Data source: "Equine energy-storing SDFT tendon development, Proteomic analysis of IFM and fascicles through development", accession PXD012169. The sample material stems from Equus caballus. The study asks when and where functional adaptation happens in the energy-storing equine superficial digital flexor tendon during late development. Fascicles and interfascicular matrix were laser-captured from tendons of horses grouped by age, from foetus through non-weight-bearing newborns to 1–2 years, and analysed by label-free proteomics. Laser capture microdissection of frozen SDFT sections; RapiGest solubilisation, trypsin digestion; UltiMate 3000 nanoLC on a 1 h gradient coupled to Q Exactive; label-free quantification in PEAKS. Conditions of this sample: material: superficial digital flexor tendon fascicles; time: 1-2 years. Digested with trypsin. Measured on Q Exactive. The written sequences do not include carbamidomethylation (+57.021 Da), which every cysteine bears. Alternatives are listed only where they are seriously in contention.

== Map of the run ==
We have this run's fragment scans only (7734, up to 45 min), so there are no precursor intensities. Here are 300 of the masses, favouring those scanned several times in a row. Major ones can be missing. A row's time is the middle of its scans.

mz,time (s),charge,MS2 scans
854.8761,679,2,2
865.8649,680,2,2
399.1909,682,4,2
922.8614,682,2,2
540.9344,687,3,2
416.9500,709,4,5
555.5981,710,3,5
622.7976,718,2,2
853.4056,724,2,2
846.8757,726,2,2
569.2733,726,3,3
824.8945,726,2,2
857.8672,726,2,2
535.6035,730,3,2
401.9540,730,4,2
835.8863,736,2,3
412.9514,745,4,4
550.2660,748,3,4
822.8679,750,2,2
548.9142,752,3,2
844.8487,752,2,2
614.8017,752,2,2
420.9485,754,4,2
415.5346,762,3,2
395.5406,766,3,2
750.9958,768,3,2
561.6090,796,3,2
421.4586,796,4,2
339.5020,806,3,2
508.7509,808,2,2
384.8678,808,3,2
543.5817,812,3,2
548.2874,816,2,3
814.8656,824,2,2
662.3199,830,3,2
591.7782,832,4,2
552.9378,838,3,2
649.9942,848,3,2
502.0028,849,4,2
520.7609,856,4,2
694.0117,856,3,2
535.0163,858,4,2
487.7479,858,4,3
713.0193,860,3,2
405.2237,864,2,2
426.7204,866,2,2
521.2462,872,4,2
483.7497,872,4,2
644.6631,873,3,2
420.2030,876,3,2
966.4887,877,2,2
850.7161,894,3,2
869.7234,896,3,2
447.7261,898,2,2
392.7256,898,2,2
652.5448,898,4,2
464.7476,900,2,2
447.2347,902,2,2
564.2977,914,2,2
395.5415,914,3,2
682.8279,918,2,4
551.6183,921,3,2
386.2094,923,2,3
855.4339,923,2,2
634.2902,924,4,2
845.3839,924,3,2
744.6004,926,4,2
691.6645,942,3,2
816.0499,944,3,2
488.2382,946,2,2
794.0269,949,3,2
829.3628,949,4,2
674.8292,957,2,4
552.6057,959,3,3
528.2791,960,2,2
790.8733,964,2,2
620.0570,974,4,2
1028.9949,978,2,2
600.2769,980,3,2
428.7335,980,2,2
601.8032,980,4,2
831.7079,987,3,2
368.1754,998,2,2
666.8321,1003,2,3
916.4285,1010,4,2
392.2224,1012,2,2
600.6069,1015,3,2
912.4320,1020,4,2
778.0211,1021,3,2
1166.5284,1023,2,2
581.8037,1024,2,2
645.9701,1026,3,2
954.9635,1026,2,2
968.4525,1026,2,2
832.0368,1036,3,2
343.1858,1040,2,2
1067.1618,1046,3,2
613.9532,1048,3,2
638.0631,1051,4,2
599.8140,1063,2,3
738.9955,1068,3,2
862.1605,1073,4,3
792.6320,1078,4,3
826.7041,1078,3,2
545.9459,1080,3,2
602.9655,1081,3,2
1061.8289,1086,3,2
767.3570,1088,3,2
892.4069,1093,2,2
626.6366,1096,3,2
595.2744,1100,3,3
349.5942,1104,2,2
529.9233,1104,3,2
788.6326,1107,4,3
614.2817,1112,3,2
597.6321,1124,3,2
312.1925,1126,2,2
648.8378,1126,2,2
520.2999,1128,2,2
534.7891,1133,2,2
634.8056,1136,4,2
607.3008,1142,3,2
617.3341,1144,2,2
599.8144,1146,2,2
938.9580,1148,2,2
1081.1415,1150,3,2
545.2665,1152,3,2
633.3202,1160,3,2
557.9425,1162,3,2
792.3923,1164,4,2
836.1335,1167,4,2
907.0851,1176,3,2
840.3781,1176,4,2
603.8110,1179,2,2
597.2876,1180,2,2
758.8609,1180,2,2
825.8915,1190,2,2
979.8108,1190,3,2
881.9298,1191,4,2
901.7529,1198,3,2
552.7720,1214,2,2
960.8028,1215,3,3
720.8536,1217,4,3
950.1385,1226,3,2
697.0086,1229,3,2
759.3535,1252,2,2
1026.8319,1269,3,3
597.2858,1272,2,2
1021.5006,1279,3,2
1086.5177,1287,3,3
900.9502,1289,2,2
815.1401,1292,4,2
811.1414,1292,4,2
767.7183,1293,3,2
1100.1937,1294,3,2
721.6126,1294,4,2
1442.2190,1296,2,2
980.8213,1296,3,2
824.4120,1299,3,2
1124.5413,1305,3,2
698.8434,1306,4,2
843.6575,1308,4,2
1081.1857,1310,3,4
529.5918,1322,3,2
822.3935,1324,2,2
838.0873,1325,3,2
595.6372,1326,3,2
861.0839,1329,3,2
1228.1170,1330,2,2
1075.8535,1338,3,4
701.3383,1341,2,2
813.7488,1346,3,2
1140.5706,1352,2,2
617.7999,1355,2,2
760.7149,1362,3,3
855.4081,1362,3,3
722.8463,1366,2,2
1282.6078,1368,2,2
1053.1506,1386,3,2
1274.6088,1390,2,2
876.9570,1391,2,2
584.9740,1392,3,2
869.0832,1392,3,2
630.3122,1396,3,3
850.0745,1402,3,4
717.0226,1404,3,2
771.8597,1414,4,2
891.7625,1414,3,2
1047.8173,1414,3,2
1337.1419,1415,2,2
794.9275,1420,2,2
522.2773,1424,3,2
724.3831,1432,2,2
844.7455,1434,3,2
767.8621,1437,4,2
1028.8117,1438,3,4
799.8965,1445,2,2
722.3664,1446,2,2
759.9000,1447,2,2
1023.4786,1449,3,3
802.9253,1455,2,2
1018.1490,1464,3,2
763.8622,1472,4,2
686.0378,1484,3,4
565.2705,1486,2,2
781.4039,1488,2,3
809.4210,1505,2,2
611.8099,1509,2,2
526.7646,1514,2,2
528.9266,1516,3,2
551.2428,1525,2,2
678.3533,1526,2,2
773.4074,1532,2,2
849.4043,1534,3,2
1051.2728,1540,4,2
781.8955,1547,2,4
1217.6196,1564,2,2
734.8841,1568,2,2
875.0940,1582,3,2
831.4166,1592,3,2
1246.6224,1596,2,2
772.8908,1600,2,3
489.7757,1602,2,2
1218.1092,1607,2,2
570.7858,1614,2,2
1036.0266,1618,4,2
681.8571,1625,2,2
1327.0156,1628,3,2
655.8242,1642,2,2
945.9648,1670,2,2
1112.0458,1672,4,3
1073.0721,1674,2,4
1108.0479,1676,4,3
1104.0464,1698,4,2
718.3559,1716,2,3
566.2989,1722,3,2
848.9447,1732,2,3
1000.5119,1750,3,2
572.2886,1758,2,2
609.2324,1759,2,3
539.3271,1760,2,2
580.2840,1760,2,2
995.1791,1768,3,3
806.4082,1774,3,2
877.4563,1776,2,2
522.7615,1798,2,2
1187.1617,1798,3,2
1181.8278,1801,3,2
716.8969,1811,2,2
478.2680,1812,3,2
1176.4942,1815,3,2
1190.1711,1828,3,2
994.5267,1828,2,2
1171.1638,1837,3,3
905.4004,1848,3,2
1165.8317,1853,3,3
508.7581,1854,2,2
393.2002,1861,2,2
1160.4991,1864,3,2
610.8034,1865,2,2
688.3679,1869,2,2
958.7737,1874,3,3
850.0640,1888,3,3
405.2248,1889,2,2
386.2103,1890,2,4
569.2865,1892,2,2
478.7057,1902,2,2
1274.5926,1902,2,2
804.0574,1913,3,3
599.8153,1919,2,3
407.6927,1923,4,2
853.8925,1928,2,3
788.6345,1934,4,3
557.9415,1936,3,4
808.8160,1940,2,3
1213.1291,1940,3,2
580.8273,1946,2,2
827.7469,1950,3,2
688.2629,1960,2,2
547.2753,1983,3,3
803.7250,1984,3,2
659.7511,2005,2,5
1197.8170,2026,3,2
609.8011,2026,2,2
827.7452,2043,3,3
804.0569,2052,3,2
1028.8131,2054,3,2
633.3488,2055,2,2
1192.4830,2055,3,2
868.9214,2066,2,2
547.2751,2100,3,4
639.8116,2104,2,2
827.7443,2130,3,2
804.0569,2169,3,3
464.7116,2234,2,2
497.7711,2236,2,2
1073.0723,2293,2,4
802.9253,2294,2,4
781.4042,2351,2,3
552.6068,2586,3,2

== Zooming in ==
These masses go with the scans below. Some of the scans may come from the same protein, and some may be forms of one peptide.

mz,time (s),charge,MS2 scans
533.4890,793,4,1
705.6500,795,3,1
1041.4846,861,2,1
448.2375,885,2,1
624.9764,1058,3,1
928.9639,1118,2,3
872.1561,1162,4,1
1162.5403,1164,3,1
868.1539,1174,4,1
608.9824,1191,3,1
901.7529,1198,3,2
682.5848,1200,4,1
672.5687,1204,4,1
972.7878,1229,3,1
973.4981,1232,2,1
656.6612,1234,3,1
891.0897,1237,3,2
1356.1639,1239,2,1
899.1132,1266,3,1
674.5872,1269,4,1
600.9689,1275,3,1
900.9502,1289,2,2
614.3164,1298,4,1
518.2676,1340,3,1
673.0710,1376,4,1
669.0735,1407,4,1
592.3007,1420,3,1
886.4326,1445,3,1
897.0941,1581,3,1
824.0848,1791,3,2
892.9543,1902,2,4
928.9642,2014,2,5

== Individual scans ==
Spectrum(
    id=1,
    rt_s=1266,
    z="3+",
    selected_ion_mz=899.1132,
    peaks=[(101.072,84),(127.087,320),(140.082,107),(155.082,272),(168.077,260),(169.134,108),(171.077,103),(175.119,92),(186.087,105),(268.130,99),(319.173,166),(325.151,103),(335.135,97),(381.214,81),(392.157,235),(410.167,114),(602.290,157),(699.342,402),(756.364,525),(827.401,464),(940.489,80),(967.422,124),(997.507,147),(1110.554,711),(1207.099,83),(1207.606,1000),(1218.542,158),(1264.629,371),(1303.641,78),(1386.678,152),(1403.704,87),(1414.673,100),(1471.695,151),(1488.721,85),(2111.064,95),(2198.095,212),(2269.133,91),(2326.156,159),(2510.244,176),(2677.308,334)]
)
Top candidate: QGPSGASGERGPPGPVGPP[Oxidation]GLAGPPGESGR
P(correct): 90%
Source protein: Collagen type I alpha 1 chain (COL1A1, A0A9L0RB71)
Peak annotations:
175.119 → y1
319.173 → y3
602.290 → y6
699.342 → y7
756.364 → y8
827.401 → y9
940.489 → y10
997.507 → y11
1110.554 → y12
1207.606 → y13
1264.629 → y14
2111.064 → y23
2198.095 → y24
2269.133 → y25
2326.156 → y26
1207.099 → y27^2+
2510.244 → y28
186.087 → b2
1488.721 → b17
168.077 → b2-H2O
410.167 → b5-NH3
967.422 → b11-NH3
1218.542 → b14-NH3
1414.673 → b16-NH3
1471.695 → b17-NH3
101.072 → a1
127.087 → internal GP-CO
155.082 → internal GP
171.077 → internal P[Oxidation]G
268.130 → internal GPP[Oxidation]
325.151 → internal GPP[Oxidation]G
381.214 → internal PP[Oxidation]GL

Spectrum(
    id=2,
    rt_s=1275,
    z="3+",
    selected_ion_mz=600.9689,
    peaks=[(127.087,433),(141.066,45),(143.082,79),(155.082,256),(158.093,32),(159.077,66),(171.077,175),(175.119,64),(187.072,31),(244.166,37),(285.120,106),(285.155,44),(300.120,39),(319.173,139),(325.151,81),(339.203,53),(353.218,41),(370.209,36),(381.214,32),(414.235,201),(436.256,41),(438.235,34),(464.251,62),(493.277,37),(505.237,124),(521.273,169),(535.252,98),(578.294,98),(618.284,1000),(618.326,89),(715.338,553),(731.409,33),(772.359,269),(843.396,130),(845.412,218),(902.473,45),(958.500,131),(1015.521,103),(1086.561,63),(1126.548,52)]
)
Top candidate: GPP[Oxidation]GPVGPP[Oxidation]GLAGPP[Oxidation]GESGR
P(correct): 70%
Source protein: Collagen type I alpha 1 chain (COL1A1, A0A9L0RB71), if the peptide is right
Peak annotations:
175.119 → y1
319.173 → y3
505.237 → y5
618.284 → y6
715.338 → y7
772.359 → y8
843.396 → y9
1126.548 → y12
155.082 → b2
325.151 → b4
521.273 → b6
578.294 → b7
845.412 → b10
958.500 → b11
1086.561 → b13
158.093 → y1-NH3
127.087 → a2
493.277 → a6
143.082 → internal P[Oxidation]G-CO
159.077 → internal GE-CO
171.077 → internal P[Oxidation]G
187.072 → internal GE
300.120 → internal P[Oxidation]GE
339.203 → internal LAGP
381.214 → internal PP[Oxidation]GL
464.251 → internal PP[Oxidation]GPV

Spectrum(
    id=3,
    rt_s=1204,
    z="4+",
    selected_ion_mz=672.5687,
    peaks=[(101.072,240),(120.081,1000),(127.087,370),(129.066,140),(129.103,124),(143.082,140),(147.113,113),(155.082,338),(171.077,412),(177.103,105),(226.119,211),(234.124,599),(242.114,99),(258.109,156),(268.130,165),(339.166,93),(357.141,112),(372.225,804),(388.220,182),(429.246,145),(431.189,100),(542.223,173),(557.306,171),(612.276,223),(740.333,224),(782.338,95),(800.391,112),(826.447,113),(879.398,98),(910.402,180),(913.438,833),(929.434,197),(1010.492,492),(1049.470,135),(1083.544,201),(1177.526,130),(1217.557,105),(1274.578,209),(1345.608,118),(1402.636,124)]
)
Top candidate: GAPGDRGEP[Oxidation]GPP[Oxidation]GPAGFAGPP[Oxidation]GADGQPGAK
P(correct): 35%
Source protein: Collagen type I alpha 1 chain (COL1A1, A0A9L0RB71), if the peptide is right
Peak annotations:
147.113 → y1
372.225 → y4
557.306 → y6
800.391 → y9
913.438 → y10
1010.492 → y11
129.066 → b2
226.119 → b3
740.333 → b8
910.402 → b10
1177.526 → b13
1274.578 → b14
1345.608 → b15
1402.636 → b16
129.103 → y1-H2O
879.398 → b20-NH3^2+
101.072 → a2
127.087 → internal PG-CO
143.082 → internal P[Oxidation]G-CO
155.082 → internal PG
171.077 → internal P[Oxidation]G
242.114 → internal P[Oxidation]GA
268.130 → internal P[Oxidation]GP
339.166 → internal P[Oxidation]GPA
357.141 → internal GEP[Oxidation]G
542.223 → internal P[Oxidation]GADGQ
612.276 → internal PGDRGE
120.081 → imm. F

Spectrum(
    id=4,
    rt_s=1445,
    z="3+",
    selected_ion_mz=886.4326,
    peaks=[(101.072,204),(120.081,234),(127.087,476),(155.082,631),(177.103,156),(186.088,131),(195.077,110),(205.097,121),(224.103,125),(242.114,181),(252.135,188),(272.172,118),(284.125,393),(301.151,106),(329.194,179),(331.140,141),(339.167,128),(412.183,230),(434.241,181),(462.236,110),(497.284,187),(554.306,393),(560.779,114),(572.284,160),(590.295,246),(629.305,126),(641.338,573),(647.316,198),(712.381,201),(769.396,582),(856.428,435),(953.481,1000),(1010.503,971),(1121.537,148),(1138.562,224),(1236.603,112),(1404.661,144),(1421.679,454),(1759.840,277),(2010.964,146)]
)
Top candidate: GFSGLQGPPGPPGSPGEQGPSGASGPAGPR
P(correct): 99%
Source protein: Collagen type I alpha 1 chain (COL1A1, A0A9L0RB71)
Peak annotations:
272.172 → y2
329.194 → y3
497.284 → y5
554.306 → y6
641.338 → y7
712.381 → y8
769.396 → y9
856.428 → y10
953.481 → y11
1010.503 → y12
1138.562 → y13
1421.679 → y16
1759.840 → y20
2010.964 → y23
205.097 → b2
462.236 → b5
590.295 → b6
647.316 → b7
1236.603 → b14
1121.537 → y13-NH3
560.779 → y13-H2O^2+
1404.661 → y16-NH3
331.140 → b4-H2O
572.284 → b6-H2O
629.305 → b7-H2O
177.103 → a2
434.241 → a5
127.087 → internal GP-CO
155.082 → internal GP
186.088 → internal QG
224.103 → internal PGS-H2O
242.114 → internal PGS
252.135 → internal GPP
284.125 → internal PGE
339.167 → internal PPGS
412.183 → internal PGEQ
101.072 → imm. Q
120.081 → imm. F

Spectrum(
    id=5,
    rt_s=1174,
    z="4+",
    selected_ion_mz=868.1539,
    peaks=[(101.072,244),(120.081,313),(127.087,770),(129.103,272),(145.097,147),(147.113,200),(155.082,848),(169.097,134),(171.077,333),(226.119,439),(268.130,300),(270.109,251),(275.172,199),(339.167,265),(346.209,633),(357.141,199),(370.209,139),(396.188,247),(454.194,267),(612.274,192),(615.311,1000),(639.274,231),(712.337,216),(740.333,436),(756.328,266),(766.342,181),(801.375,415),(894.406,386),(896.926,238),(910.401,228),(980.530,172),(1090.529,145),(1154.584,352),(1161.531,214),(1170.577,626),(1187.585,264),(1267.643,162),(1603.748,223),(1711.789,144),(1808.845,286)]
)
Top candidate: none found

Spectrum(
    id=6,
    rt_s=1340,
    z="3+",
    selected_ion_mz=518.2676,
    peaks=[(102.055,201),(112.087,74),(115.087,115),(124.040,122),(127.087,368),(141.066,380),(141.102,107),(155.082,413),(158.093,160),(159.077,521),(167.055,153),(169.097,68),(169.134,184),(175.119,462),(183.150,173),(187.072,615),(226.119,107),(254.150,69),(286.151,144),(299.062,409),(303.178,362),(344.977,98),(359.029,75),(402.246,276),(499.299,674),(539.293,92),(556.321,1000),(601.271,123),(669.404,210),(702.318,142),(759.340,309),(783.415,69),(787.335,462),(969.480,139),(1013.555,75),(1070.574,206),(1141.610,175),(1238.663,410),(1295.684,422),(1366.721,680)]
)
Top candidate: no reliable match

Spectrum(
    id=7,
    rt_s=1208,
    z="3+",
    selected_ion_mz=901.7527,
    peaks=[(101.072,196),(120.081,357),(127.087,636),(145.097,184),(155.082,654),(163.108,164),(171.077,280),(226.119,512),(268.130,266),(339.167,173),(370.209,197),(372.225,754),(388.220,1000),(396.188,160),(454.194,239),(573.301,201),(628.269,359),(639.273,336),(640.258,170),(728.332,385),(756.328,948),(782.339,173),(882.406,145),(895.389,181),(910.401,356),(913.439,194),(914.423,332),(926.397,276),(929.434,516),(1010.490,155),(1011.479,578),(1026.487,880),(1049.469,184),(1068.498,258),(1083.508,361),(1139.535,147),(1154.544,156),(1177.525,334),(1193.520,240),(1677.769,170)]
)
Top candidate: GAP[Oxidation]GDRGEPGPP[Oxidation]GPAGFAGPP[Oxidation]GADGQP[Oxidation]GAK
P(correct): 25%
Could also be: GAP[Oxidation]GDRGEP[Oxidation]GPPGPAGFAGPP[Oxidation]GADGQP[Oxidation]GAK 10%
Source protein: Collagen type I alpha 1 chain (COL1A1, A0A9L0RB71), if the peptide is right
Peak annotations for the first candidate:
388.220 → y4
573.301 → y6
929.434 → y10
1026.487 → y11
1083.508 → y12
1154.544 → y13
756.328 → b8
910.401 → b10
1177.525 → b13
1677.769 → b19
370.209 → y4-H2O
101.072 → a2
728.332 → a8
882.406 → a10
226.119 → internal GPA
268.130 → internal GPP[Oxidation]
339.167 → internal P[Oxidation]GPA
396.188 → internal P[Oxidation]GPAG
454.194 → internal PP[Oxidation]GAD
628.269 → internal P[Oxidation]GDRGE
120.081 → imm. F

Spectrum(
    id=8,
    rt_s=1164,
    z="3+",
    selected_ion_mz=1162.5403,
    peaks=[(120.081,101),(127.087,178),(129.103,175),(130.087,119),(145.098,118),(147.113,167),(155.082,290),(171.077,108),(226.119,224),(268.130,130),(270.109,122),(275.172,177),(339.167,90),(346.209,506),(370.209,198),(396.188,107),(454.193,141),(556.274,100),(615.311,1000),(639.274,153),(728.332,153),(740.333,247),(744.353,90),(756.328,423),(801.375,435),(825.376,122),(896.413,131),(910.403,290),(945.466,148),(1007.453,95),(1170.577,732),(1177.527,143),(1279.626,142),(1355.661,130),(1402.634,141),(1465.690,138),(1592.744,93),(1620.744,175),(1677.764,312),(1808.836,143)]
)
Top candidate: GAP[Oxidation]GDRGEPGPP[Oxidation]GPAGFAGPP[Oxidation]GADGQP[Oxidation]GAKGEPGDAGAK
P(correct): 20%
Could also be: GAPGDRGEP[Oxidation]GPP[Oxidation]GPAGFAGPP[Oxidation]GADGQP[Oxidation]GAKGEPGDAGAK 10%
Source protein: Collagen type I alpha 1 chain (COL1A1, A0A9L0RB71), if the peptide is right
Peak annotations for the first candidate:
147.113 → y1
275.172 → y3
346.209 → y4
615.311 → y7
744.353 → y8
801.375 → y9
1170.577 → y13
1355.661 → y15
1808.836 → y20
756.328 → b8
910.403 → b10
1007.453 → b11
1177.527 → b13
1402.634 → b16
1620.744 → b18
1677.764 → b19
129.103 → y1-H2O
130.087 → y1-NH3
896.413 → y20-NH3^2+
728.332 → a8
1592.744 → a18
127.087 → internal PG-CO
155.082 → internal PG
171.077 → internal P[Oxidation]G
226.119 → internal GPA
268.130 → internal GPP[Oxidation]
270.109 → internal PGD
339.167 → internal P[Oxidation]GPA
370.209 → internal P[Oxidation]GAK
396.188 → internal P[Oxidation]GPAG
454.193 → internal PP[Oxidation]GAD
556.274 → internal P[Oxidation]GAKGE
120.081 → imm. F

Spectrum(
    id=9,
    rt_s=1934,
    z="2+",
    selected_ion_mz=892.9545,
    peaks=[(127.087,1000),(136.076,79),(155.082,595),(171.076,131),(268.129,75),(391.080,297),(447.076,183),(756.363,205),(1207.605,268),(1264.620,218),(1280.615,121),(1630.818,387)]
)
Top candidate: GPP[Oxidation]GPVGPP[Oxidation]GLAGPPGESGR
P(correct): 35%
Source protein: Collagen type I alpha 1 chain (COL1A1, A0A9L0RB71), if the peptide is right
Peak annotations:
756.363 → y8
1207.605 → y13
1264.620 → y14
1630.818 → y18
155.082 → b2
268.129 → b3
127.087 → a2
171.076 → internal P[Oxidation]G

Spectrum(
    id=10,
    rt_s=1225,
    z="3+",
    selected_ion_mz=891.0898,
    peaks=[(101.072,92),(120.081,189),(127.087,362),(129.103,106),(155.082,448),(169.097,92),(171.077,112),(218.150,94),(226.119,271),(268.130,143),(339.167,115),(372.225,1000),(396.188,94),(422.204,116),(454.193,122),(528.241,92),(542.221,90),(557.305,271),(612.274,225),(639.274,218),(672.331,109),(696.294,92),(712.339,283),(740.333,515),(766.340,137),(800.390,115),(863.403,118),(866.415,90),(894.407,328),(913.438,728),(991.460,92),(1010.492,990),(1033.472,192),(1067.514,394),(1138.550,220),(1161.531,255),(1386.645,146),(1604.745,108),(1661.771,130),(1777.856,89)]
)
Top candidate: GAPGDRGEPGPP[Oxidation]GPAGFAGPP[Oxidation]GADGQPGAK
P(correct): 70%
Source protein: Collagen type I alpha 1 chain (COL1A1, A0A9L0RB71), if the peptide is right
Peak annotations:
218.150 → y2
372.225 → y4
557.305 → y6
672.331 → y7
800.390 → y9
913.438 → y10
1010.492 → y11
1067.514 → y12
1138.550 → y13
1777.856 → y20
226.119 → b3
740.333 → b8
894.407 → b10
991.460 → b11
1161.531 → b13
1386.645 → b16
1604.745 → b18
1661.771 → b19
129.103 → y1-H2O
101.072 → a2
712.339 → a8
866.415 → a10
127.087 → internal PG-CO
155.082 → internal PG
169.097 → internal AP
171.077 → internal P[Oxidation]G
268.130 → internal GPP[Oxidation]
339.167 → internal P[Oxidation]GPA
396.188 → internal P[Oxidation]GPAG
422.204 → internal PGPP[Oxidation]G
454.193 → internal PP[Oxidation]GAD
542.221 → internal P[Oxidation]GADGQ
612.274 → internal PGDRGE
120.081 → imm. F

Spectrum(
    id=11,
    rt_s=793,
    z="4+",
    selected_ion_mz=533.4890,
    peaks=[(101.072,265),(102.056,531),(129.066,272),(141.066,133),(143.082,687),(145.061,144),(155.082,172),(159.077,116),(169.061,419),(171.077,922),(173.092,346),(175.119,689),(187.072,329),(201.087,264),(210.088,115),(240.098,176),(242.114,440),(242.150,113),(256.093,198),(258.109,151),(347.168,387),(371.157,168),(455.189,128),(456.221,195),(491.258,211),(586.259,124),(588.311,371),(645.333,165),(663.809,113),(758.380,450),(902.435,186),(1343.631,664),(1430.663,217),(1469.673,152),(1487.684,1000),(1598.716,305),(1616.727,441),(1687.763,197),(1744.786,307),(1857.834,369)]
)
Top candidate: EGSP[Oxidation]GAEGSP[Oxidation]GRDGSP[Oxidation]GP[Oxidation]KGDR
P(correct): 70%
Source protein: Collagen type I alpha 1 chain (COL1A1, A0A9L0RB71), if the peptide is right
Peak annotations:
175.119 → y1
347.168 → y3
588.311 → y5
645.333 → y6
758.380 → y7
902.435 → y9
1343.631 → y13
1430.663 → y14
1487.684 → y15
1616.727 → y16
1687.763 → y17
1744.786 → y18
1857.834 → y19
187.072 → b2
663.809 → y13-NH3^2+
1469.673 → y15-H2O
1598.716 → y16-H2O
169.061 → b2-H2O
256.093 → b3-H2O
102.056 → a1
159.077 → a2
101.072 → internal GA-CO
129.066 → internal GA
143.082 → internal P[Oxidation]G-CO
145.061 → internal GS
171.077 → internal P[Oxidation]G
173.092 → internal SP[Oxidation]-CO
201.087 → internal SP[Oxidation]
240.098 → internal GSP[Oxidation]-H2O
242.114 → internal P[Oxidation]GA
242.150 → internal P[Oxidation]K
258.109 → internal GSP[Oxidation]
371.157 → internal P[Oxidation]GAE
586.259 → internal P[Oxidation]GRDGS

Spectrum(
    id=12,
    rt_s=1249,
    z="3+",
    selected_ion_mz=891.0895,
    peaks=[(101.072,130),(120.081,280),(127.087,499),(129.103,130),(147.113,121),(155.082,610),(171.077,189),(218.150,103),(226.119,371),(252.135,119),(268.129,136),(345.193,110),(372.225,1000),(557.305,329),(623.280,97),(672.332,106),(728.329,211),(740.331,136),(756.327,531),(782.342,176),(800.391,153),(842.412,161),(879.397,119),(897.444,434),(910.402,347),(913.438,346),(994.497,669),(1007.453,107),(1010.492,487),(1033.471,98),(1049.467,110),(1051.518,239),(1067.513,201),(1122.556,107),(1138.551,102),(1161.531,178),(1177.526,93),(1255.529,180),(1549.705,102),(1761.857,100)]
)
Top candidate: GAP[Oxidation]GDRGEPGPP[Oxidation]GPAGFAGPPGADGQPGAK
P(correct): 20%
Could also be: GAPGDRGEP[Oxidation]GPP[Oxidation]GPAGFAGPPGADGQPGAK 10%
Source protein: Collagen type I alpha 1 chain (COL1A1, A0A9L0RB71), if the peptide is right
Peak annotations for the first candidate:
147.113 → y1
218.150 → y2
372.225 → y4
557.305 → y6
672.332 → y7
800.391 → y9
897.444 → y10
994.497 → y11
1051.518 → y12
1122.556 → y13
1761.857 → y20
756.327 → b8
910.402 → b10
1007.453 → b11
1177.526 → b13
1549.705 → b17
129.103 → y1-H2O
879.397 → b20-NH3^2+
1049.467 → b24-NH3^2+
101.072 → a2
728.329 → a8
127.087 → internal PG-CO
155.082 → internal PG
171.077 → internal P[Oxidation]G
226.119 → internal QP
252.135 → internal PGP
268.129 → internal GPP[Oxidation]
120.081 → imm. F

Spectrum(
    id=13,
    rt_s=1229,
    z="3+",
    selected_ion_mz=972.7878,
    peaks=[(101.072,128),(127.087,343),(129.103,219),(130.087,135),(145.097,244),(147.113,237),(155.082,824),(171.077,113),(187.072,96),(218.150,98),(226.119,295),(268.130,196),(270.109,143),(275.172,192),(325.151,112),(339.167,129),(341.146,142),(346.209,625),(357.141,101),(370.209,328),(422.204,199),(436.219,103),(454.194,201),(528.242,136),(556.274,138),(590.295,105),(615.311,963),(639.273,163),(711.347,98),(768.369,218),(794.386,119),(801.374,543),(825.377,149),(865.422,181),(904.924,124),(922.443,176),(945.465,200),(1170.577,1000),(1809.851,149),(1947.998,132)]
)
Top candidate: GEP[Oxidation]GPPGPAGFAGPP[Oxidation]GADGQP[Oxidation]GAKGEPGDAGAK
P(correct): 30%
Could also be: GEPGPP[Oxidation]GPAGFAGPP[Oxidation]GADGQP[Oxidation]GAKGEPGDAGAK 5%
Source protein: Collagen type I alpha 1 chain (COL1A1, A0A9L0RB71), if the peptide is right
Peak annotations for the first candidate:
147.113 → y1
218.150 → y2
275.172 → y3
346.209 → y4
615.311 → y7
801.374 → y9
1170.577 → y13
904.924 → y20^2+
187.072 → b2
357.141 → b4
454.194 → b5
129.103 → y1-H2O
130.087 → y1-NH3
127.087 → internal GP-CO
155.082 → internal GP
171.077 → internal P[Oxidation]G
226.119 → internal GPA
268.130 → internal P[Oxidation]GP
270.109 → internal PGD
325.151 → internal GPP[Oxidation]G
339.167 → internal AGPP[Oxidation]
341.146 → internal GEPG
370.209 → internal P[Oxidation]GAK
422.204 → internal P[Oxidation]GPPG
556.274 → internal P[Oxidation]GAKGE
101.072 → imm. Q

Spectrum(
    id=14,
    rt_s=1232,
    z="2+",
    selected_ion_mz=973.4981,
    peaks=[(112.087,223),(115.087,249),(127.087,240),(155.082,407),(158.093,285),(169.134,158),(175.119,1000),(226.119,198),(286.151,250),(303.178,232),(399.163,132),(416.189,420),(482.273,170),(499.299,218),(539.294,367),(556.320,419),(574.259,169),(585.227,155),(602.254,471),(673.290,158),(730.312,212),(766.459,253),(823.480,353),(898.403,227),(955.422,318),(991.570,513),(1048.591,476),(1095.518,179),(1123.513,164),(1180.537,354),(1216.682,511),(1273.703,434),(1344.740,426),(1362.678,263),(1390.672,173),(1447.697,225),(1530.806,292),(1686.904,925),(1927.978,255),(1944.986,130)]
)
Top candidate: SGDRGEAGPAGPAGPIGPVGAR
P(correct): 99%
Source protein: Collagen type I alpha 1 chain (COL1A1, A0A9L0RB71)
Peak annotations:
175.119 → y1
303.178 → y3
499.299 → y5
556.320 → y6
766.459 → y8
823.480 → y9
991.570 → y11
1048.591 → y12
1216.682 → y14
1273.703 → y15
1344.740 → y16
1530.806 → y18
1686.904 → y19
416.189 → b4
602.254 → b6
673.290 → b7
730.312 → b8
898.403 → b10
955.422 → b11
1123.513 → b13
1180.537 → b14
1390.672 → b16
1447.697 → b17
158.093 → y1-NH3
286.151 → y3-NH3
482.273 → y5-NH3
539.294 → y6-NH3
399.163 → b4-NH3
585.227 → b6-NH3
574.259 → a6
1095.518 → a13
1362.678 → a16
127.087 → internal GP-CO
155.082 → internal GP
226.119 → internal AGP
112.087 → imm. R-NH3

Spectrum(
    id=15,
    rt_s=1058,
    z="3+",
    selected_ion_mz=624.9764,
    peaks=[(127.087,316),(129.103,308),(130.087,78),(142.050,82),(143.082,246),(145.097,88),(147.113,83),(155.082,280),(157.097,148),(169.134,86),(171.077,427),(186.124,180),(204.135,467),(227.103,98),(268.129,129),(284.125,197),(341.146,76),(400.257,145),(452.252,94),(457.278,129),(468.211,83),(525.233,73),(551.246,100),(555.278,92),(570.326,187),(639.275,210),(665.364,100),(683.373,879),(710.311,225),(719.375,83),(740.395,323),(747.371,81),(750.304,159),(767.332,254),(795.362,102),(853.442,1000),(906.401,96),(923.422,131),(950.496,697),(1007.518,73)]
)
Top candidate: VGPP[Oxidation]GP[Oxidation]SGNAGPP[Oxidation]GP[Oxidation]P[Oxidation]GPVGK
P(correct): 35%
Could also be: VGP[Oxidation]P[Oxidation]GPSGNAGPP[Oxidation]GP[Oxidation]P[Oxidation]GPVGK 35%
Source protein: Collagen type I alpha 1 chain (COL1A1, A0A9L0RB71), if the peptide is right
Peak annotations for the first candidate:
147.113 → y1
204.135 → y2
400.257 → y4
457.278 → y5
570.326 → y6
683.373 → y7
740.395 → y8
853.442 → y9
950.496 → y10
1007.518 → y11
157.097 → b2
795.362 → b9
923.422 → b11
130.087 → y1-NH3
186.124 → y2-H2O
906.401 → b11-NH3
129.103 → a2
127.087 → internal GP-CO
143.082 → internal P[Oxidation]G-CO
155.082 → internal GP
171.077 → internal P[Oxidation]G
227.103 → internal P[Oxidation]P[Oxidation]
268.129 → internal GPP[Oxidation]
284.125 → internal P[Oxidation]GP[Oxidation]
341.146 → internal GP[Oxidation]P[Oxidation]G
468.211 → internal PP[Oxidation]GP[Oxidation]S
525.233 → internal PP[Oxidation]GP[Oxidation]SG
551.246 → internal PP[Oxidation]GP[Oxidation]P[Oxidation]G

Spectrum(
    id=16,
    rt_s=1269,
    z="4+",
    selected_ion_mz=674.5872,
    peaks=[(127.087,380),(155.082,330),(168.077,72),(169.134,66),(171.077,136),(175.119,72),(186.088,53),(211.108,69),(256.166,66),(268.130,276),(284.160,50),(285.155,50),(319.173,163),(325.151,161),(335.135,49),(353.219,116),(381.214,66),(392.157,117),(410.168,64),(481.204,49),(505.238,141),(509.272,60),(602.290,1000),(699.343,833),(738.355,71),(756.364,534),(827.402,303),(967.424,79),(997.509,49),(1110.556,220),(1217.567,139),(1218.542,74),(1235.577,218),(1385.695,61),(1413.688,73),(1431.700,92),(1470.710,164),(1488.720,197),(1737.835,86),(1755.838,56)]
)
Top candidate: QGPSGASGERGPPGPVGPP[Oxidation]GLAGPPGESGR
P(correct): 40%
Source protein: Collagen type I alpha 1 chain (COL1A1, A0A9L0RB71), if the peptide is right
Peak annotations:
175.119 → y1
319.173 → y3
505.238 → y5
602.290 → y6
699.343 → y7
756.364 → y8
827.402 → y9
997.509 → y11
1110.556 → y12
186.088 → b2
1235.577 → b14
1431.700 → b16
1488.720 → b17
1755.838 → b20
738.355 → y8-H2O
168.077 → b2-H2O
410.168 → b5-NH3
481.204 → b6-NH3
967.424 → b11-NH3
1217.567 → b14-H2O
1218.542 → b14-NH3
1413.688 → b16-H2O
1470.710 → b17-H2O
1737.835 → b20-H2O
127.087 → internal GP-CO
155.082 → internal GP
171.077 → internal P[Oxidation]G
211.108 → internal PP[Oxidation]
268.130 → internal GPP[Oxidation]
284.160 → internal P[Oxidation]GL
325.151 → internal GPP[Oxidation]G
381.214 → internal PP[Oxidation]GL
509.272 → internal PP[Oxidation]GLAG

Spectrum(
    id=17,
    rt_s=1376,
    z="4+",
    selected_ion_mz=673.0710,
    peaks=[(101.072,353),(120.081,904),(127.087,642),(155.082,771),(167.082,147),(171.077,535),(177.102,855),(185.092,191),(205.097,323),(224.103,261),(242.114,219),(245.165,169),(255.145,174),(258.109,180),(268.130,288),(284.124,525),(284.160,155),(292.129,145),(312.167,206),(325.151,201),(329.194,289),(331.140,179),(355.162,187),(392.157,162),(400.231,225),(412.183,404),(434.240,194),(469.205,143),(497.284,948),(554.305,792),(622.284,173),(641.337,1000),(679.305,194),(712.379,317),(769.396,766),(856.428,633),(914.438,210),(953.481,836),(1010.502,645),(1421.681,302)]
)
Top candidate: GFSGLQGPP[Oxidation]GPP[Oxidation]GSPGEQGPSGASGPAGPR
P(correct): 20%
Could also be: GFSGLQGPP[Oxidation]GPPGSP[Oxidation]GEQGPSGASGPAGPR 15%
Source protein: Collagen type I alpha 1 chain (COL1A1, A0A9L0RB71), if the peptide is right
Peak annotations for the first candidate:
329.194 → y3
400.231 → y4
497.284 → y5
554.305 → y6
641.337 → y7
712.379 → y8
769.396 → y9
856.428 → y10
953.481 → y11
1010.502 → y12
1421.681 → y16
205.097 → b2
292.129 → b3
914.438 → b10
255.145 → y2-NH3
312.167 → y3-NH3
331.140 → b4-H2O
177.102 → a2
127.087 → internal GP-CO
155.082 → internal GP
167.082 → internal SP-H2O
171.077 → internal P[Oxidation]G
185.092 → internal SP
224.103 → internal GSP-H2O
242.114 → internal GSP
258.109 → internal EQ
268.130 → internal GPP[Oxidation]
284.124 → internal PGE
325.151 → internal GPP[Oxidation]G
355.162 → internal PP[Oxidation]GS
412.183 → internal PGEQ
469.205 → internal PGEQG
101.072 → imm. Q
120.081 → imm. F

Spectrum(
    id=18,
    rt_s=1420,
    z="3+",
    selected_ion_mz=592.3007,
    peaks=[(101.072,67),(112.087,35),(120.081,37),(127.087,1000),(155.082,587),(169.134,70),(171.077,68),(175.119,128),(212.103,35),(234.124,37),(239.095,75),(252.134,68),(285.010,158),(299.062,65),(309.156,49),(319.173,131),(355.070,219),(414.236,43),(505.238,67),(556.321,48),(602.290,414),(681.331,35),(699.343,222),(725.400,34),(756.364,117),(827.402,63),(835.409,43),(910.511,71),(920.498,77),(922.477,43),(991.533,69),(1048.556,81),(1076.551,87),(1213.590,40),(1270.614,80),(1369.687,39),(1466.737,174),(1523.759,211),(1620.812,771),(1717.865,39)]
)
Top candidate: no confident match

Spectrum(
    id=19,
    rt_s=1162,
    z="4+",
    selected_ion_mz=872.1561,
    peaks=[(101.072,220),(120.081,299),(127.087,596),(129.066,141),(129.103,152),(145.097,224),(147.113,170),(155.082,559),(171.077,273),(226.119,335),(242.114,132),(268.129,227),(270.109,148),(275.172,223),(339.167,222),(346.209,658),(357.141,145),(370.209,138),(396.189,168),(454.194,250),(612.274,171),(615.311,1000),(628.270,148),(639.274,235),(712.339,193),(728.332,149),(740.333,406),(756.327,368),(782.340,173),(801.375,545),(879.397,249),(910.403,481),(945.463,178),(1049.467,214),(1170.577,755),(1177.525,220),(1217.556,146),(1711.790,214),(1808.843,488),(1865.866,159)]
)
Top candidate: GAP[Oxidation]GDRGEPGPP[Oxidation]GPAGFAGPP[Oxidation]GADGQP[Oxidation]GAKGEPGDAGAK
P(correct): 15%
Could also be: GAPGDRGEP[Oxidation]GPP[Oxidation]GPAGFAGPP[Oxidation]GADGQP[Oxidation]GAKGEPGDAGAK 15%
Source protein: Collagen type I alpha 1 chain (COL1A1, A0A9L0RB71), if the peptide is right
Peak annotations for the first candidate:
147.113 → y1
275.172 → y3
346.209 → y4
615.311 → y7
801.375 → y9
1170.577 → y13
1711.790 → y19
1808.843 → y20
1865.866 → y21
129.066 → b2
242.114 → b3
756.327 → b8
910.403 → b10
1177.525 → b13
129.103 → y1-H2O
879.397 → b20-NH3^2+
101.072 → a2
728.332 → a8
127.087 → internal PG-CO
155.082 → internal PG
171.077 → internal P[Oxidation]G
226.119 → internal GPA
268.129 → internal GPP[Oxidation]
270.109 → internal PGD
339.167 → internal P[Oxidation]GPA
357.141 → internal AP[Oxidation]GD
370.209 → internal P[Oxidation]GAK
396.189 → internal P[Oxidation]GPAG
454.194 → internal PP[Oxidation]GAD
628.270 → internal P[Oxidation]GDRGE
120.081 → imm. F

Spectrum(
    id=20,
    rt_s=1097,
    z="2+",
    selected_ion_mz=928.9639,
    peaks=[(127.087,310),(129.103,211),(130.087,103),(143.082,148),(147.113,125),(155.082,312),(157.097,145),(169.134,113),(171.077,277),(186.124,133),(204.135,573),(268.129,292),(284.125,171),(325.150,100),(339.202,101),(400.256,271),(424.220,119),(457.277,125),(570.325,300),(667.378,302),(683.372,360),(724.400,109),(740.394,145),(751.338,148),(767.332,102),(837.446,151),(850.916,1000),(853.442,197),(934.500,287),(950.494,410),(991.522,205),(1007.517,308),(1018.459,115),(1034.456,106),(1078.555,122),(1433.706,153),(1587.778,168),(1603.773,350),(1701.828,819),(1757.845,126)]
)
Top candidate: VGPP[Oxidation]GPSGNAGP[Oxidation]P[Oxidation]GPP[Oxidation]GPVGK
P(correct): 40%
Could also be: VGPP[Oxidation]GPSGNAGPP[Oxidation]GP[Oxidation]P[Oxidation]GPVGK 25%
Source protein: Collagen type I alpha 1 chain (COL1A1, A0A9L0RB71), if the peptide is right
Peak annotations for the first candidate:
147.113 → y1
204.135 → y2
400.256 → y4
457.277 → y5
570.325 → y6
667.378 → y7
724.400 → y8
837.446 → y9
950.494 → y10
1007.517 → y11
1078.555 → y12
1433.706 → y16
1603.773 → y18
850.916 → y19^2+
1757.845 → y20
157.097 → b2
424.220 → b5
130.087 → y1-NH3
186.124 → y2-H2O
129.103 → a2
127.087 → internal GP-CO
143.082 → internal P[Oxidation]G-CO
155.082 → internal GP
171.077 → internal P[Oxidation]G
268.129 → internal GPP[Oxidation]
284.125 → internal GP[Oxidation]P[Oxidation]
325.150 → internal GPP[Oxidation]G

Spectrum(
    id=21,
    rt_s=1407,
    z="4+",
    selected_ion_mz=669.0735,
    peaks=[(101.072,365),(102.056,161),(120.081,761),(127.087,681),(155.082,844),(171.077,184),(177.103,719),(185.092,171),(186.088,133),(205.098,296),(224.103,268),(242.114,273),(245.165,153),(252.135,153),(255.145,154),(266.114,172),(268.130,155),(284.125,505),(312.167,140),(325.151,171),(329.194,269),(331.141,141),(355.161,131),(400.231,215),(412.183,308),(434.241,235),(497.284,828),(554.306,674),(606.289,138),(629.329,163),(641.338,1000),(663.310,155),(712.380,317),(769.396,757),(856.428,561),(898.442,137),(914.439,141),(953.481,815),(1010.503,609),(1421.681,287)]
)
Top candidate: not identified

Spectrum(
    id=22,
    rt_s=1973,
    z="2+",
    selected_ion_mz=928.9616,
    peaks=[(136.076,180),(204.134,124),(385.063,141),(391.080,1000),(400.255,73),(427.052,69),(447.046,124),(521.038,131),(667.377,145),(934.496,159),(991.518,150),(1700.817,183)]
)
Top candidate: VGP[Oxidation]P[Oxidation]GPSGNAGPP[Oxidation]GPP[Oxidation]GPVGK
P(correct): 15%
Could also be: VGPP[Oxidation]GP[Oxidation]SGNAGPP[Oxidation]GPP[Oxidation]GPVGK 15%
Source protein: Collagen type I alpha 1 chain (COL1A1, A0A9L0RB71), if the peptide is right
Peak annotations for the first candidate:
204.134 → y2
400.255 → y4
667.377 → y7
934.496 → y10
991.518 → y11
1700.817 → y19

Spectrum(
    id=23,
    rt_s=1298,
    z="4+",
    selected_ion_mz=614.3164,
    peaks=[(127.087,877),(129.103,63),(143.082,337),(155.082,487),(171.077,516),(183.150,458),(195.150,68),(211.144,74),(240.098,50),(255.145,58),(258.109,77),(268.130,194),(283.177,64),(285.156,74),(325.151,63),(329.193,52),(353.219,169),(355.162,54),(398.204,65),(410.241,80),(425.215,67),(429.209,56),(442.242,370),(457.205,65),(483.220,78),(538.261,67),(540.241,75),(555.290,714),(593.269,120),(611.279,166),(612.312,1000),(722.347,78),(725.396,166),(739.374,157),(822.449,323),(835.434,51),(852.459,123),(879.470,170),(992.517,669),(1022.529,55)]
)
Top candidate: GPP[Oxidation]GSAGAPGKDGLNGLP[Oxidation]GPIGP[Oxidation]P[Oxidation]GPR
P(correct): 70%
Source protein: Collagen type I alpha 1 chain (COL1A1, A0A9L0RB71), if the peptide is right
Peak annotations:
329.193 → y3
442.242 → y4
555.290 → y5
612.312 → y6
725.396 → y7
822.449 → y8
879.470 → y9
992.517 → y10
155.082 → b2
268.130 → b3
325.151 → b4
483.220 → b6
540.241 → b7
611.279 → b8
255.145 → y2-NH3
425.215 → y4-NH3
538.261 → y5-NH3
593.269 → b8-H2O
127.087 → a2
143.082 → internal P[Oxidation]G-CO
171.077 → internal P[Oxidation]G
183.150 → internal PI-CO
211.144 → internal PI
240.098 → internal P[Oxidation]GS-H2O
258.109 → internal P[Oxidation]GS
283.177 → internal PGK
285.156 → internal GLN
355.162 → internal PP[Oxidation]GS
398.204 → internal PGKD
457.205 → internal P[Oxidation]GSAGA

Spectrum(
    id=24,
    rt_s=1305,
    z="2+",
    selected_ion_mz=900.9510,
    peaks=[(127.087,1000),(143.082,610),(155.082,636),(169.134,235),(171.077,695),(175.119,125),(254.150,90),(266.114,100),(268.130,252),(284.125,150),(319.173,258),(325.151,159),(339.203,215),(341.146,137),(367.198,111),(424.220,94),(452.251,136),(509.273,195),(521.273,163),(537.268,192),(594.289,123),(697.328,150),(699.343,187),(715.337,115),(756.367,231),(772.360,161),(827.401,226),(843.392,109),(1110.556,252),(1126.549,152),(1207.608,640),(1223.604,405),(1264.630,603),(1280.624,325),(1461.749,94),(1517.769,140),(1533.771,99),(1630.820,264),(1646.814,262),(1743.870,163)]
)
Top candidate: GP[Oxidation]P[Oxidation]GPVGPP[Oxidation]GLAGPPGESGR
P(correct): 40%
Could also be: GPP[Oxidation]GP[Oxidation]VGPP[Oxidation]GLAGPPGESGR 15%; GP[Oxidation]P[Oxidation]GPVGPPGLAGPP[Oxidation]GESGR 10%
Source protein: Collagen type I alpha 1 chain (COL1A1, A0A9L0RB71), if the peptide is right
Peak annotations for the first candidate:
175.119 → y1
319.173 → y3
699.343 → y7
756.367 → y8
827.401 → y9
1110.556 → y12
1207.608 → y13
1264.630 → y14
1517.769 → y17
1630.820 → y18
1743.870 → y19
171.077 → b2
284.125 → b3
341.146 → b4
537.268 → b6
594.289 → b7
266.114 → b3-H2O
143.082 → a2
509.273 → a6
127.087 → internal GP-CO
155.082 → internal GP
254.150 → internal GPV
268.130 → internal P[Oxidation]GP
325.151 → internal GPP[Oxidation]G
339.203 → internal LAGP
367.198 → internal P[Oxidation]GPV
424.220 → internal P[Oxidation]GPVG
452.251 → internal PP[Oxidation]GLA
521.273 → internal P[Oxidation]GPVGP

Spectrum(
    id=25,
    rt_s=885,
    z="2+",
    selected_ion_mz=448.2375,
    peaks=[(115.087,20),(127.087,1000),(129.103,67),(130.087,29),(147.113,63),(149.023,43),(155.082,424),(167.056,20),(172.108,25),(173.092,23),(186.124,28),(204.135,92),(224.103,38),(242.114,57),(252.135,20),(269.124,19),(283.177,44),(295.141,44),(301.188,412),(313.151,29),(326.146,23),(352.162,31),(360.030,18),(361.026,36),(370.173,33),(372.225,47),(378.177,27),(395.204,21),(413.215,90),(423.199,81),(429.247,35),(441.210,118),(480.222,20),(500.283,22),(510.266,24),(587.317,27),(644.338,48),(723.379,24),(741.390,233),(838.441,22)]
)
Top candidate: GPPGSAGAPGK
P(correct): 99%
Source protein: Collagen type I alpha 1 chain (COL1A1, A0A9L0RB71)
Peak annotations:
147.113 → y1
204.135 → y2
301.188 → y3
372.225 → y4
429.247 → y5
500.283 → y6
587.317 → y7
644.338 → y8
741.390 → y9
838.441 → y10
155.082 → b2
252.135 → b3
129.103 → y1-H2O
130.087 → y1-NH3
186.124 → y2-H2O
283.177 → y3-H2O
723.379 → y9-H2O
378.177 → b5-H2O
127.087 → a2
224.103 → internal PGS-H2O
242.114 → internal PGS
313.151 → internal PGSA
370.173 → internal PGSAG
441.210 → internal PGSAGA

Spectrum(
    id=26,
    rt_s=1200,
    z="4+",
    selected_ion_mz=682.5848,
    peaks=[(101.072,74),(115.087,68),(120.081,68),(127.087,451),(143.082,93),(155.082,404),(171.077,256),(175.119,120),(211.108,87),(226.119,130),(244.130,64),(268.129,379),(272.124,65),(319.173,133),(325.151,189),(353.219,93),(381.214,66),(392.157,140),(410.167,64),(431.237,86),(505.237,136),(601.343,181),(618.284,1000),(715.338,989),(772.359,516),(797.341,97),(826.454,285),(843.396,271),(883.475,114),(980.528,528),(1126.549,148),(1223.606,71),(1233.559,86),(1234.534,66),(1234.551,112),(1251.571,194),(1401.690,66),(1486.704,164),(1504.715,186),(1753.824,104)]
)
Top candidate: QGPSGASGERGPP[Oxidation]GPVGPP[Oxidation]GLAGPP[Oxidation]GESGR
P(correct): 35%
Source protein: Collagen type I alpha 1 chain (COL1A1, A0A9L0RB71), if the peptide is right
Peak annotations:
175.119 → y1
319.173 → y3
505.237 → y5
618.284 → y6
715.338 → y7
772.359 → y8
843.396 → y9
1126.549 → y12
1223.606 → y13
1251.571 → b14
1504.715 → b17
410.167 → b5-NH3
1233.559 → b14-H2O
1234.551 → b14-NH3
1486.704 → b17-H2O
1753.824 → b20-H2O
101.072 → a1
127.087 → internal GP-CO
143.082 → internal P[Oxidation]G-CO
155.082 → internal GP
171.077 → internal P[Oxidation]G
211.108 → internal PP[Oxidation]
226.119 → internal AGP
268.129 → internal GPP[Oxidation]
325.151 → internal GPP[Oxidation]G
381.214 → internal PP[Oxidation]GL

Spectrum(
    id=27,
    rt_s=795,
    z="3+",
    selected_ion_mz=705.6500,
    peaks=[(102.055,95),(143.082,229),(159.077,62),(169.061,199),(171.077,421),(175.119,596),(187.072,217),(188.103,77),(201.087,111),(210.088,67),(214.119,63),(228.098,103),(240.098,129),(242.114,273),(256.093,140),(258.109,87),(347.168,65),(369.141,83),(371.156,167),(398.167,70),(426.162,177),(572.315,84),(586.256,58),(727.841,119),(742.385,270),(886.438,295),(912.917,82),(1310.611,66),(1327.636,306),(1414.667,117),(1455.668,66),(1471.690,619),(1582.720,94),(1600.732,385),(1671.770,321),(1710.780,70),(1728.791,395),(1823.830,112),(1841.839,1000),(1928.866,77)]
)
Top candidate: EGSP[Oxidation]GAEGSP[Oxidation]GRDGSP[Oxidation]GPKGDR
P(correct): 75%
Source protein: Collagen type I alpha 1 chain (COL1A1, A0A9L0RB71), if the peptide is right
Peak annotations:
175.119 → y1
347.168 → y3
572.315 → y5
742.385 → y7
886.438 → y9
1327.636 → y13
1414.667 → y14
1471.690 → y15
1600.732 → y16
1671.770 → y17
1728.791 → y18
1841.839 → y19
1928.866 → y20
187.072 → b2
1310.611 → y13-NH3
727.841 → y15-NH3^2+
1582.720 → y16-H2O
1710.780 → y18-H2O
1823.830 → y19-H2O
912.917 → y19-NH3^2+
169.061 → b2-H2O
256.093 → b3-H2O
369.141 → b4-H2O
426.162 → b5-H2O
102.055 → a1
159.077 → a2
143.082 → internal P[Oxidation]G-CO
171.077 → internal P[Oxidation]G
201.087 → internal SP[Oxidation]
240.098 → internal GSP[Oxidation]-H2O
242.114 → internal P[Oxidation]GA
258.109 → internal GSP[Oxidation]
371.156 → internal P[Oxidation]GAE
586.256 → internal P[Oxidation]GRDGS

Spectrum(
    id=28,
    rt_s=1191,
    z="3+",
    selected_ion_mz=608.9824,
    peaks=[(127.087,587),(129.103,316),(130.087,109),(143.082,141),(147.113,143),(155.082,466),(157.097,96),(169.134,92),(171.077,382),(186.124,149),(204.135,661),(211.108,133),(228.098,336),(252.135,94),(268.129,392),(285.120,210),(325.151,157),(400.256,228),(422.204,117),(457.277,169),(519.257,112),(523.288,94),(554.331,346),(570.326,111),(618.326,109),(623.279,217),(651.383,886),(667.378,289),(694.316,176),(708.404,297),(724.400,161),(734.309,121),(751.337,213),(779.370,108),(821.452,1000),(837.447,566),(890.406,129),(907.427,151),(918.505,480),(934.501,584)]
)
Top candidate: VGPP[Oxidation]GPSGNAGPP[Oxidation]GPPGPVGK
P(correct): 45%
Could also be: VGPP[Oxidation]GPSGNAGPPGPP[Oxidation]GPVGK 15%; VGP[Oxidation]PGPSGNAGPP[Oxidation]GPPGPVGK 5%
Source protein: Collagen type I alpha 1 chain (COL1A1, A0A9L0RB71), if the peptide is right
Peak annotations for the first candidate:
147.113 → y1
204.135 → y2
400.256 → y4
457.277 → y5
554.331 → y6
651.383 → y7
708.404 → y8
821.452 → y9
918.505 → y10
157.097 → b2
779.370 → b9
907.427 → b11
130.087 → y1-NH3
186.124 → y2-H2O
890.406 → b11-NH3
129.103 → a2
127.087 → internal GP-CO
143.082 → internal P[Oxidation]G-CO
155.082 → internal GP
171.077 → internal P[Oxidation]G
211.108 → internal PP[Oxidation]
252.135 → internal GPP
268.129 → internal GPP[Oxidation]
325.151 → internal GPP[Oxidation]G
422.204 → internal P[Oxidation]GPPG
519.257 → internal PP[Oxidation]GPPG

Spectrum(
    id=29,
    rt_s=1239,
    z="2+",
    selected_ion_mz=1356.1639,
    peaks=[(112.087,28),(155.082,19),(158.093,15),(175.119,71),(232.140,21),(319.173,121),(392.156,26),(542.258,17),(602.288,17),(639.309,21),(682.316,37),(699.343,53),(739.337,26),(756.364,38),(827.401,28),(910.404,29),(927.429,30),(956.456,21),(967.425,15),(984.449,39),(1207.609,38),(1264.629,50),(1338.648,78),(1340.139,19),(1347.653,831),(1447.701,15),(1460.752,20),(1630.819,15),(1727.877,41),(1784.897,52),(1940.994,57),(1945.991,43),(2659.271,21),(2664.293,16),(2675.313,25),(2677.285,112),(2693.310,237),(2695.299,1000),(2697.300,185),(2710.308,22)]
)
Top candidate: QGPSGASGERGPP[Oxidation]GPVGPP[Oxidation]GLAGPPGESGR
P(correct): 35%
Source protein: Collagen type I alpha 1 chain (COL1A1, A0A9L0RB71), if the peptide is right
Peak annotations:
175.119 → y1
232.140 → y2
319.173 → y3
602.288 → y6
699.343 → y7
756.364 → y8
827.401 → y9
1207.609 → y13
1264.629 → y14
1460.752 → y16
1630.819 → y18
1727.877 → y19
1784.897 → y20
1940.994 → y21
927.429 → b10
984.449 → b11
1447.701 → b16
682.316 → y7-NH3
739.337 → y8-NH3
910.404 → b10-NH3
967.425 → b11-NH3
158.093 → a2
956.456 → a11
1347.653 → precursor-NH3^2+
155.082 → internal GP
112.087 → imm. R-NH3

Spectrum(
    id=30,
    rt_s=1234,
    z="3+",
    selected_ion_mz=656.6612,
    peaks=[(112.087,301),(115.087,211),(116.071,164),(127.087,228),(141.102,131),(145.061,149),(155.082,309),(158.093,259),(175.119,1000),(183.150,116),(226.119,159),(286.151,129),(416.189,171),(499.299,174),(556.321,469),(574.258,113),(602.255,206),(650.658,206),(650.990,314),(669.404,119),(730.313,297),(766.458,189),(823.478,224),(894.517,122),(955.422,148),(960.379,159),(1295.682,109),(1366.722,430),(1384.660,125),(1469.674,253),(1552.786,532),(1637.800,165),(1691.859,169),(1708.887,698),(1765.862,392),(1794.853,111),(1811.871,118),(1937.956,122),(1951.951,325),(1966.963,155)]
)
Top candidate: no reliable match

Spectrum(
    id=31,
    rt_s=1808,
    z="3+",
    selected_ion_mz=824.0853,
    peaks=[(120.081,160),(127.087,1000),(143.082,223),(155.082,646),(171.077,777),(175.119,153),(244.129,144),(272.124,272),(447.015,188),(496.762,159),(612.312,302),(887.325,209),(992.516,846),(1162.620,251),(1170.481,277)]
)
Top candidate: GPP[Oxidation]GSAGAP[Oxidation]GKDGLNGLP[Oxidation]GPIGP[Oxidation]P[Oxidation]GPR
P(correct): 15%
Could also be: GPP[Oxidation]GSAGAP[Oxidation]GKDGLNGLP[Oxidation]GPIGPP[Oxidation]GP[Oxidation]R 15%
Source protein: Collagen type I alpha 1 chain (COL1A1, A0A9L0RB71), if the peptide is right
Peak annotations for the first candidate:
175.119 → y1
612.312 → y6
992.516 → y10
496.762 → y10^2+
1162.620 → y12
155.082 → b2
127.087 → a2
143.082 → internal P[Oxidation]G-CO
171.077 → internal P[Oxidation]G
244.129 → internal KD

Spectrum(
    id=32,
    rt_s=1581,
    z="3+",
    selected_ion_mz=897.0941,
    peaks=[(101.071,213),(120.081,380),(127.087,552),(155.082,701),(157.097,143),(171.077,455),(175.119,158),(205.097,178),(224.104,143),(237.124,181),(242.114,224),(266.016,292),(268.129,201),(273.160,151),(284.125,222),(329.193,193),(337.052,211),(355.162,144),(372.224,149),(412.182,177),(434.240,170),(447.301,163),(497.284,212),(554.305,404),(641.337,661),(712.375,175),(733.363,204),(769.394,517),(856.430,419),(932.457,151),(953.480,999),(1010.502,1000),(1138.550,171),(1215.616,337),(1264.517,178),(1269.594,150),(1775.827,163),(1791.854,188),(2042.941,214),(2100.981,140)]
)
Top candidate: GFSGLQGPP[Oxidation]GPP[Oxidation]GSPGEQGPSGASGPAGPR
P(correct): 10%
Could also be: GFSGLQGPP[Oxidation]GPPGSP[Oxidation]GEQGPSGASGPAGPR 10%; GFSGLQGPPGPP[Oxidation]GSP[Oxidation]GEQGPSGASGPAGPR 10%
Source protein: Collagen type I alpha 1 chain (COL1A1, A0A9L0RB71), if the peptide is right
Peak annotations for the first candidate:
175.119 → y1
329.193 → y3
497.284 → y5
554.305 → y6
641.337 → y7
712.375 → y8
769.394 → y9
856.430 → y10
953.480 → y11
1010.502 → y12
1138.550 → y13
1775.827 → y20
2042.941 → y23
205.097 → b2
127.087 → internal GP-CO
155.082 → internal GP
171.077 → internal P[Oxidation]G
224.104 → internal GSP-H2O
242.114 → internal GSP
268.129 → internal GPP[Oxidation]
284.125 → internal PGE
355.162 → internal PP[Oxidation]GS
412.182 → internal PGEQ
101.071 → imm. Q
120.081 → imm. F

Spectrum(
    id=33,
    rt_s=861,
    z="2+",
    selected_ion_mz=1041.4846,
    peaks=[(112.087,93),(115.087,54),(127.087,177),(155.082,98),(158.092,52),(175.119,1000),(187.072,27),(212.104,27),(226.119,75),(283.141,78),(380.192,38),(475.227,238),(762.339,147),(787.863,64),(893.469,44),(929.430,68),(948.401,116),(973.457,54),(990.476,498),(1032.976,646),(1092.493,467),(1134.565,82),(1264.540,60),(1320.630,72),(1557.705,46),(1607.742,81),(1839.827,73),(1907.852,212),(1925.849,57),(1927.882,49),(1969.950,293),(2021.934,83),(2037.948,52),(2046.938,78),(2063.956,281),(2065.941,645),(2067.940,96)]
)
Top candidate: not identified

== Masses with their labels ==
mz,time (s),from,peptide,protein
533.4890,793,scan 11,EGSP[Oxidation]GAEGSP[Oxidation]GRDGSP[Oxidation]GP[Oxidation]KGDR (uncertain),"COL1A1, if the peptide is right"
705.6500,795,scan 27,EGSP[Oxidation]GAEGSP[Oxidation]GRDGSP[Oxidation]GPKGDR (uncertain),"COL1A1, if the peptide is right"
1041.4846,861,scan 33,unknown,-
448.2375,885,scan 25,GPPGSAGAPGK,COL1A1
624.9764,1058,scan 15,VGPP[Oxidation]GP[Oxidation]SGNAGPP[Oxidation]GP[Oxidation]P[Oxidation]GPVGK (only a guess),"COL1A1, if the peptide is right"
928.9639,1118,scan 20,VGPP[Oxidation]GPSGNAGP[Oxidation]P[Oxidation]GPP[Oxidation]GPVGK (only a guess),"COL1A1, if the peptide is right"
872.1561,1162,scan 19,GAP[Oxidation]GDRGEPGPP[Oxidation]GPAGFAGPP[Oxidation]GADGQP[Oxidation]GAKGEPGDAGAK (only a guess),"COL1A1, if the peptide is right"
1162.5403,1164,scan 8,GAP[Oxidation]GDRGEPGPP[Oxidation]GPAGFAGPP[Oxidation]GADGQP[Oxidation]GAKGEPGDAGAK (only a guess),"COL1A1, if the peptide is right"
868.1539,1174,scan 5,unknown,-
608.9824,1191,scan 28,VGPP[Oxidation]GPSGNAGPP[Oxidation]GPPGPVGK (only a guess),"COL1A1, if the peptide is right"
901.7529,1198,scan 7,GAP[Oxidation]GDRGEPGPP[Oxidation]GPAGFAGPP[Oxidation]GADGQP[Oxidation]GAK (only a guess),"COL1A1, if the peptide is right"
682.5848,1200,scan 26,QGPSGASGERGPP[Oxidation]GPVGPP[Oxidation]GLAGPP[Oxidation]GESGR (only a guess),"COL1A1, if the peptide is right"
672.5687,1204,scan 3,GAPGDRGEP[Oxidation]GPP[Oxidation]GPAGFAGPP[Oxidation]GADGQPGAK (only a guess),"COL1A1, if the peptide is right"
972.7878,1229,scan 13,GEP[Oxidation]GPPGPAGFAGPP[Oxidation]GADGQP[Oxidation]GAKGEPGDAGAK (only a guess),"COL1A1, if the peptide is right"
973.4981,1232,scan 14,SGDRGEAGPAGPAGPIGPVGAR,COL1A1
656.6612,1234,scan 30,unknown,-
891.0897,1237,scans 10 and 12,GAPGDRGEPGPP[Oxidation]GPAGFAGPP[Oxidation]GADGQPGAK (uncertain),"COL1A1, if the peptide is right"
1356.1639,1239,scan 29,QGPSGASGERGPP[Oxidation]GPVGPP[Oxidation]GLAGPPGESGR (only a guess),"COL1A1, if the peptide is right"
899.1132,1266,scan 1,QGPSGASGERGPPGPVGPP[Oxidation]GLAGPPGESGR,COL1A1
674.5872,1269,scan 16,QGPSGASGERGPPGPVGPP[Oxidation]GLAGPPGESGR (only a guess),"COL1A1, if the peptide is right"
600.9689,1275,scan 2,GPP[Oxidation]GPVGPP[Oxidation]GLAGPP[Oxidation]GESGR (uncertain),"COL1A1, if the peptide is right"
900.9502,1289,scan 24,GP[Oxidation]P[Oxidation]GPVGPP[Oxidation]GLAGPPGESGR (only a guess),"COL1A1, if the peptide is right"
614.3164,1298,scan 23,GPP[Oxidation]GSAGAPGKDGLNGLP[Oxidation]GPIGP[Oxidation]P[Oxidation]GPR (uncertain),"COL1A1, if the peptide is right"
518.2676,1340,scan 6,unknown,-
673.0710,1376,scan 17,GFSGLQGPP[Oxidation]GPP[Oxidation]GSPGEQGPSGASGPAGPR (only a guess),"COL1A1, if the peptide is right"
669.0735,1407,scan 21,unknown,-
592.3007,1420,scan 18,unknown,-
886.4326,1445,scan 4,GFSGLQGPPGPPGSPGEQGPSGASGPAGPR,COL1A1
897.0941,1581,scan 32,GFSGLQGPP[Oxidation]GPP[Oxidation]GSPGEQGPSGASGPAGPR (only a guess),"COL1A1, if the peptide is right"
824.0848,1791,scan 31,GPP[Oxidation]GSAGAP[Oxidation]GKDGLNGLP[Oxidation]GPIGP[Oxidation]P[Oxidation]GPR (only a guess),"COL1A1, if the peptide is right"
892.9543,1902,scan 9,GPP[Oxidation]GPVGPP[Oxidation]GLAGPPGESGR (only a guess),"COL1A1, if the peptide is right"
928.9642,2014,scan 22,VGP[Oxidation]P[Oxidation]GPSGNAGPP[Oxidation]GPP[Oxidation]GPVGK (only a guess),"COL1A1, if the peptide is right"

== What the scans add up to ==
- Scans 1, 4, 14 and 25: 4 peptides of Collagen type I alpha 1 chain (COL1A1, A0A9L0RB71). These scans cover residues 976-1005, 1054-1075 and 1103-1143 of its 1455 residues. Scans 2, 3, 7, 8, 9, 10, 11, 12, 13, 15, 16, 17, 19, 20, 22, 23, 24, 26, 27, 28, 29, 31 and 32 may belong here too.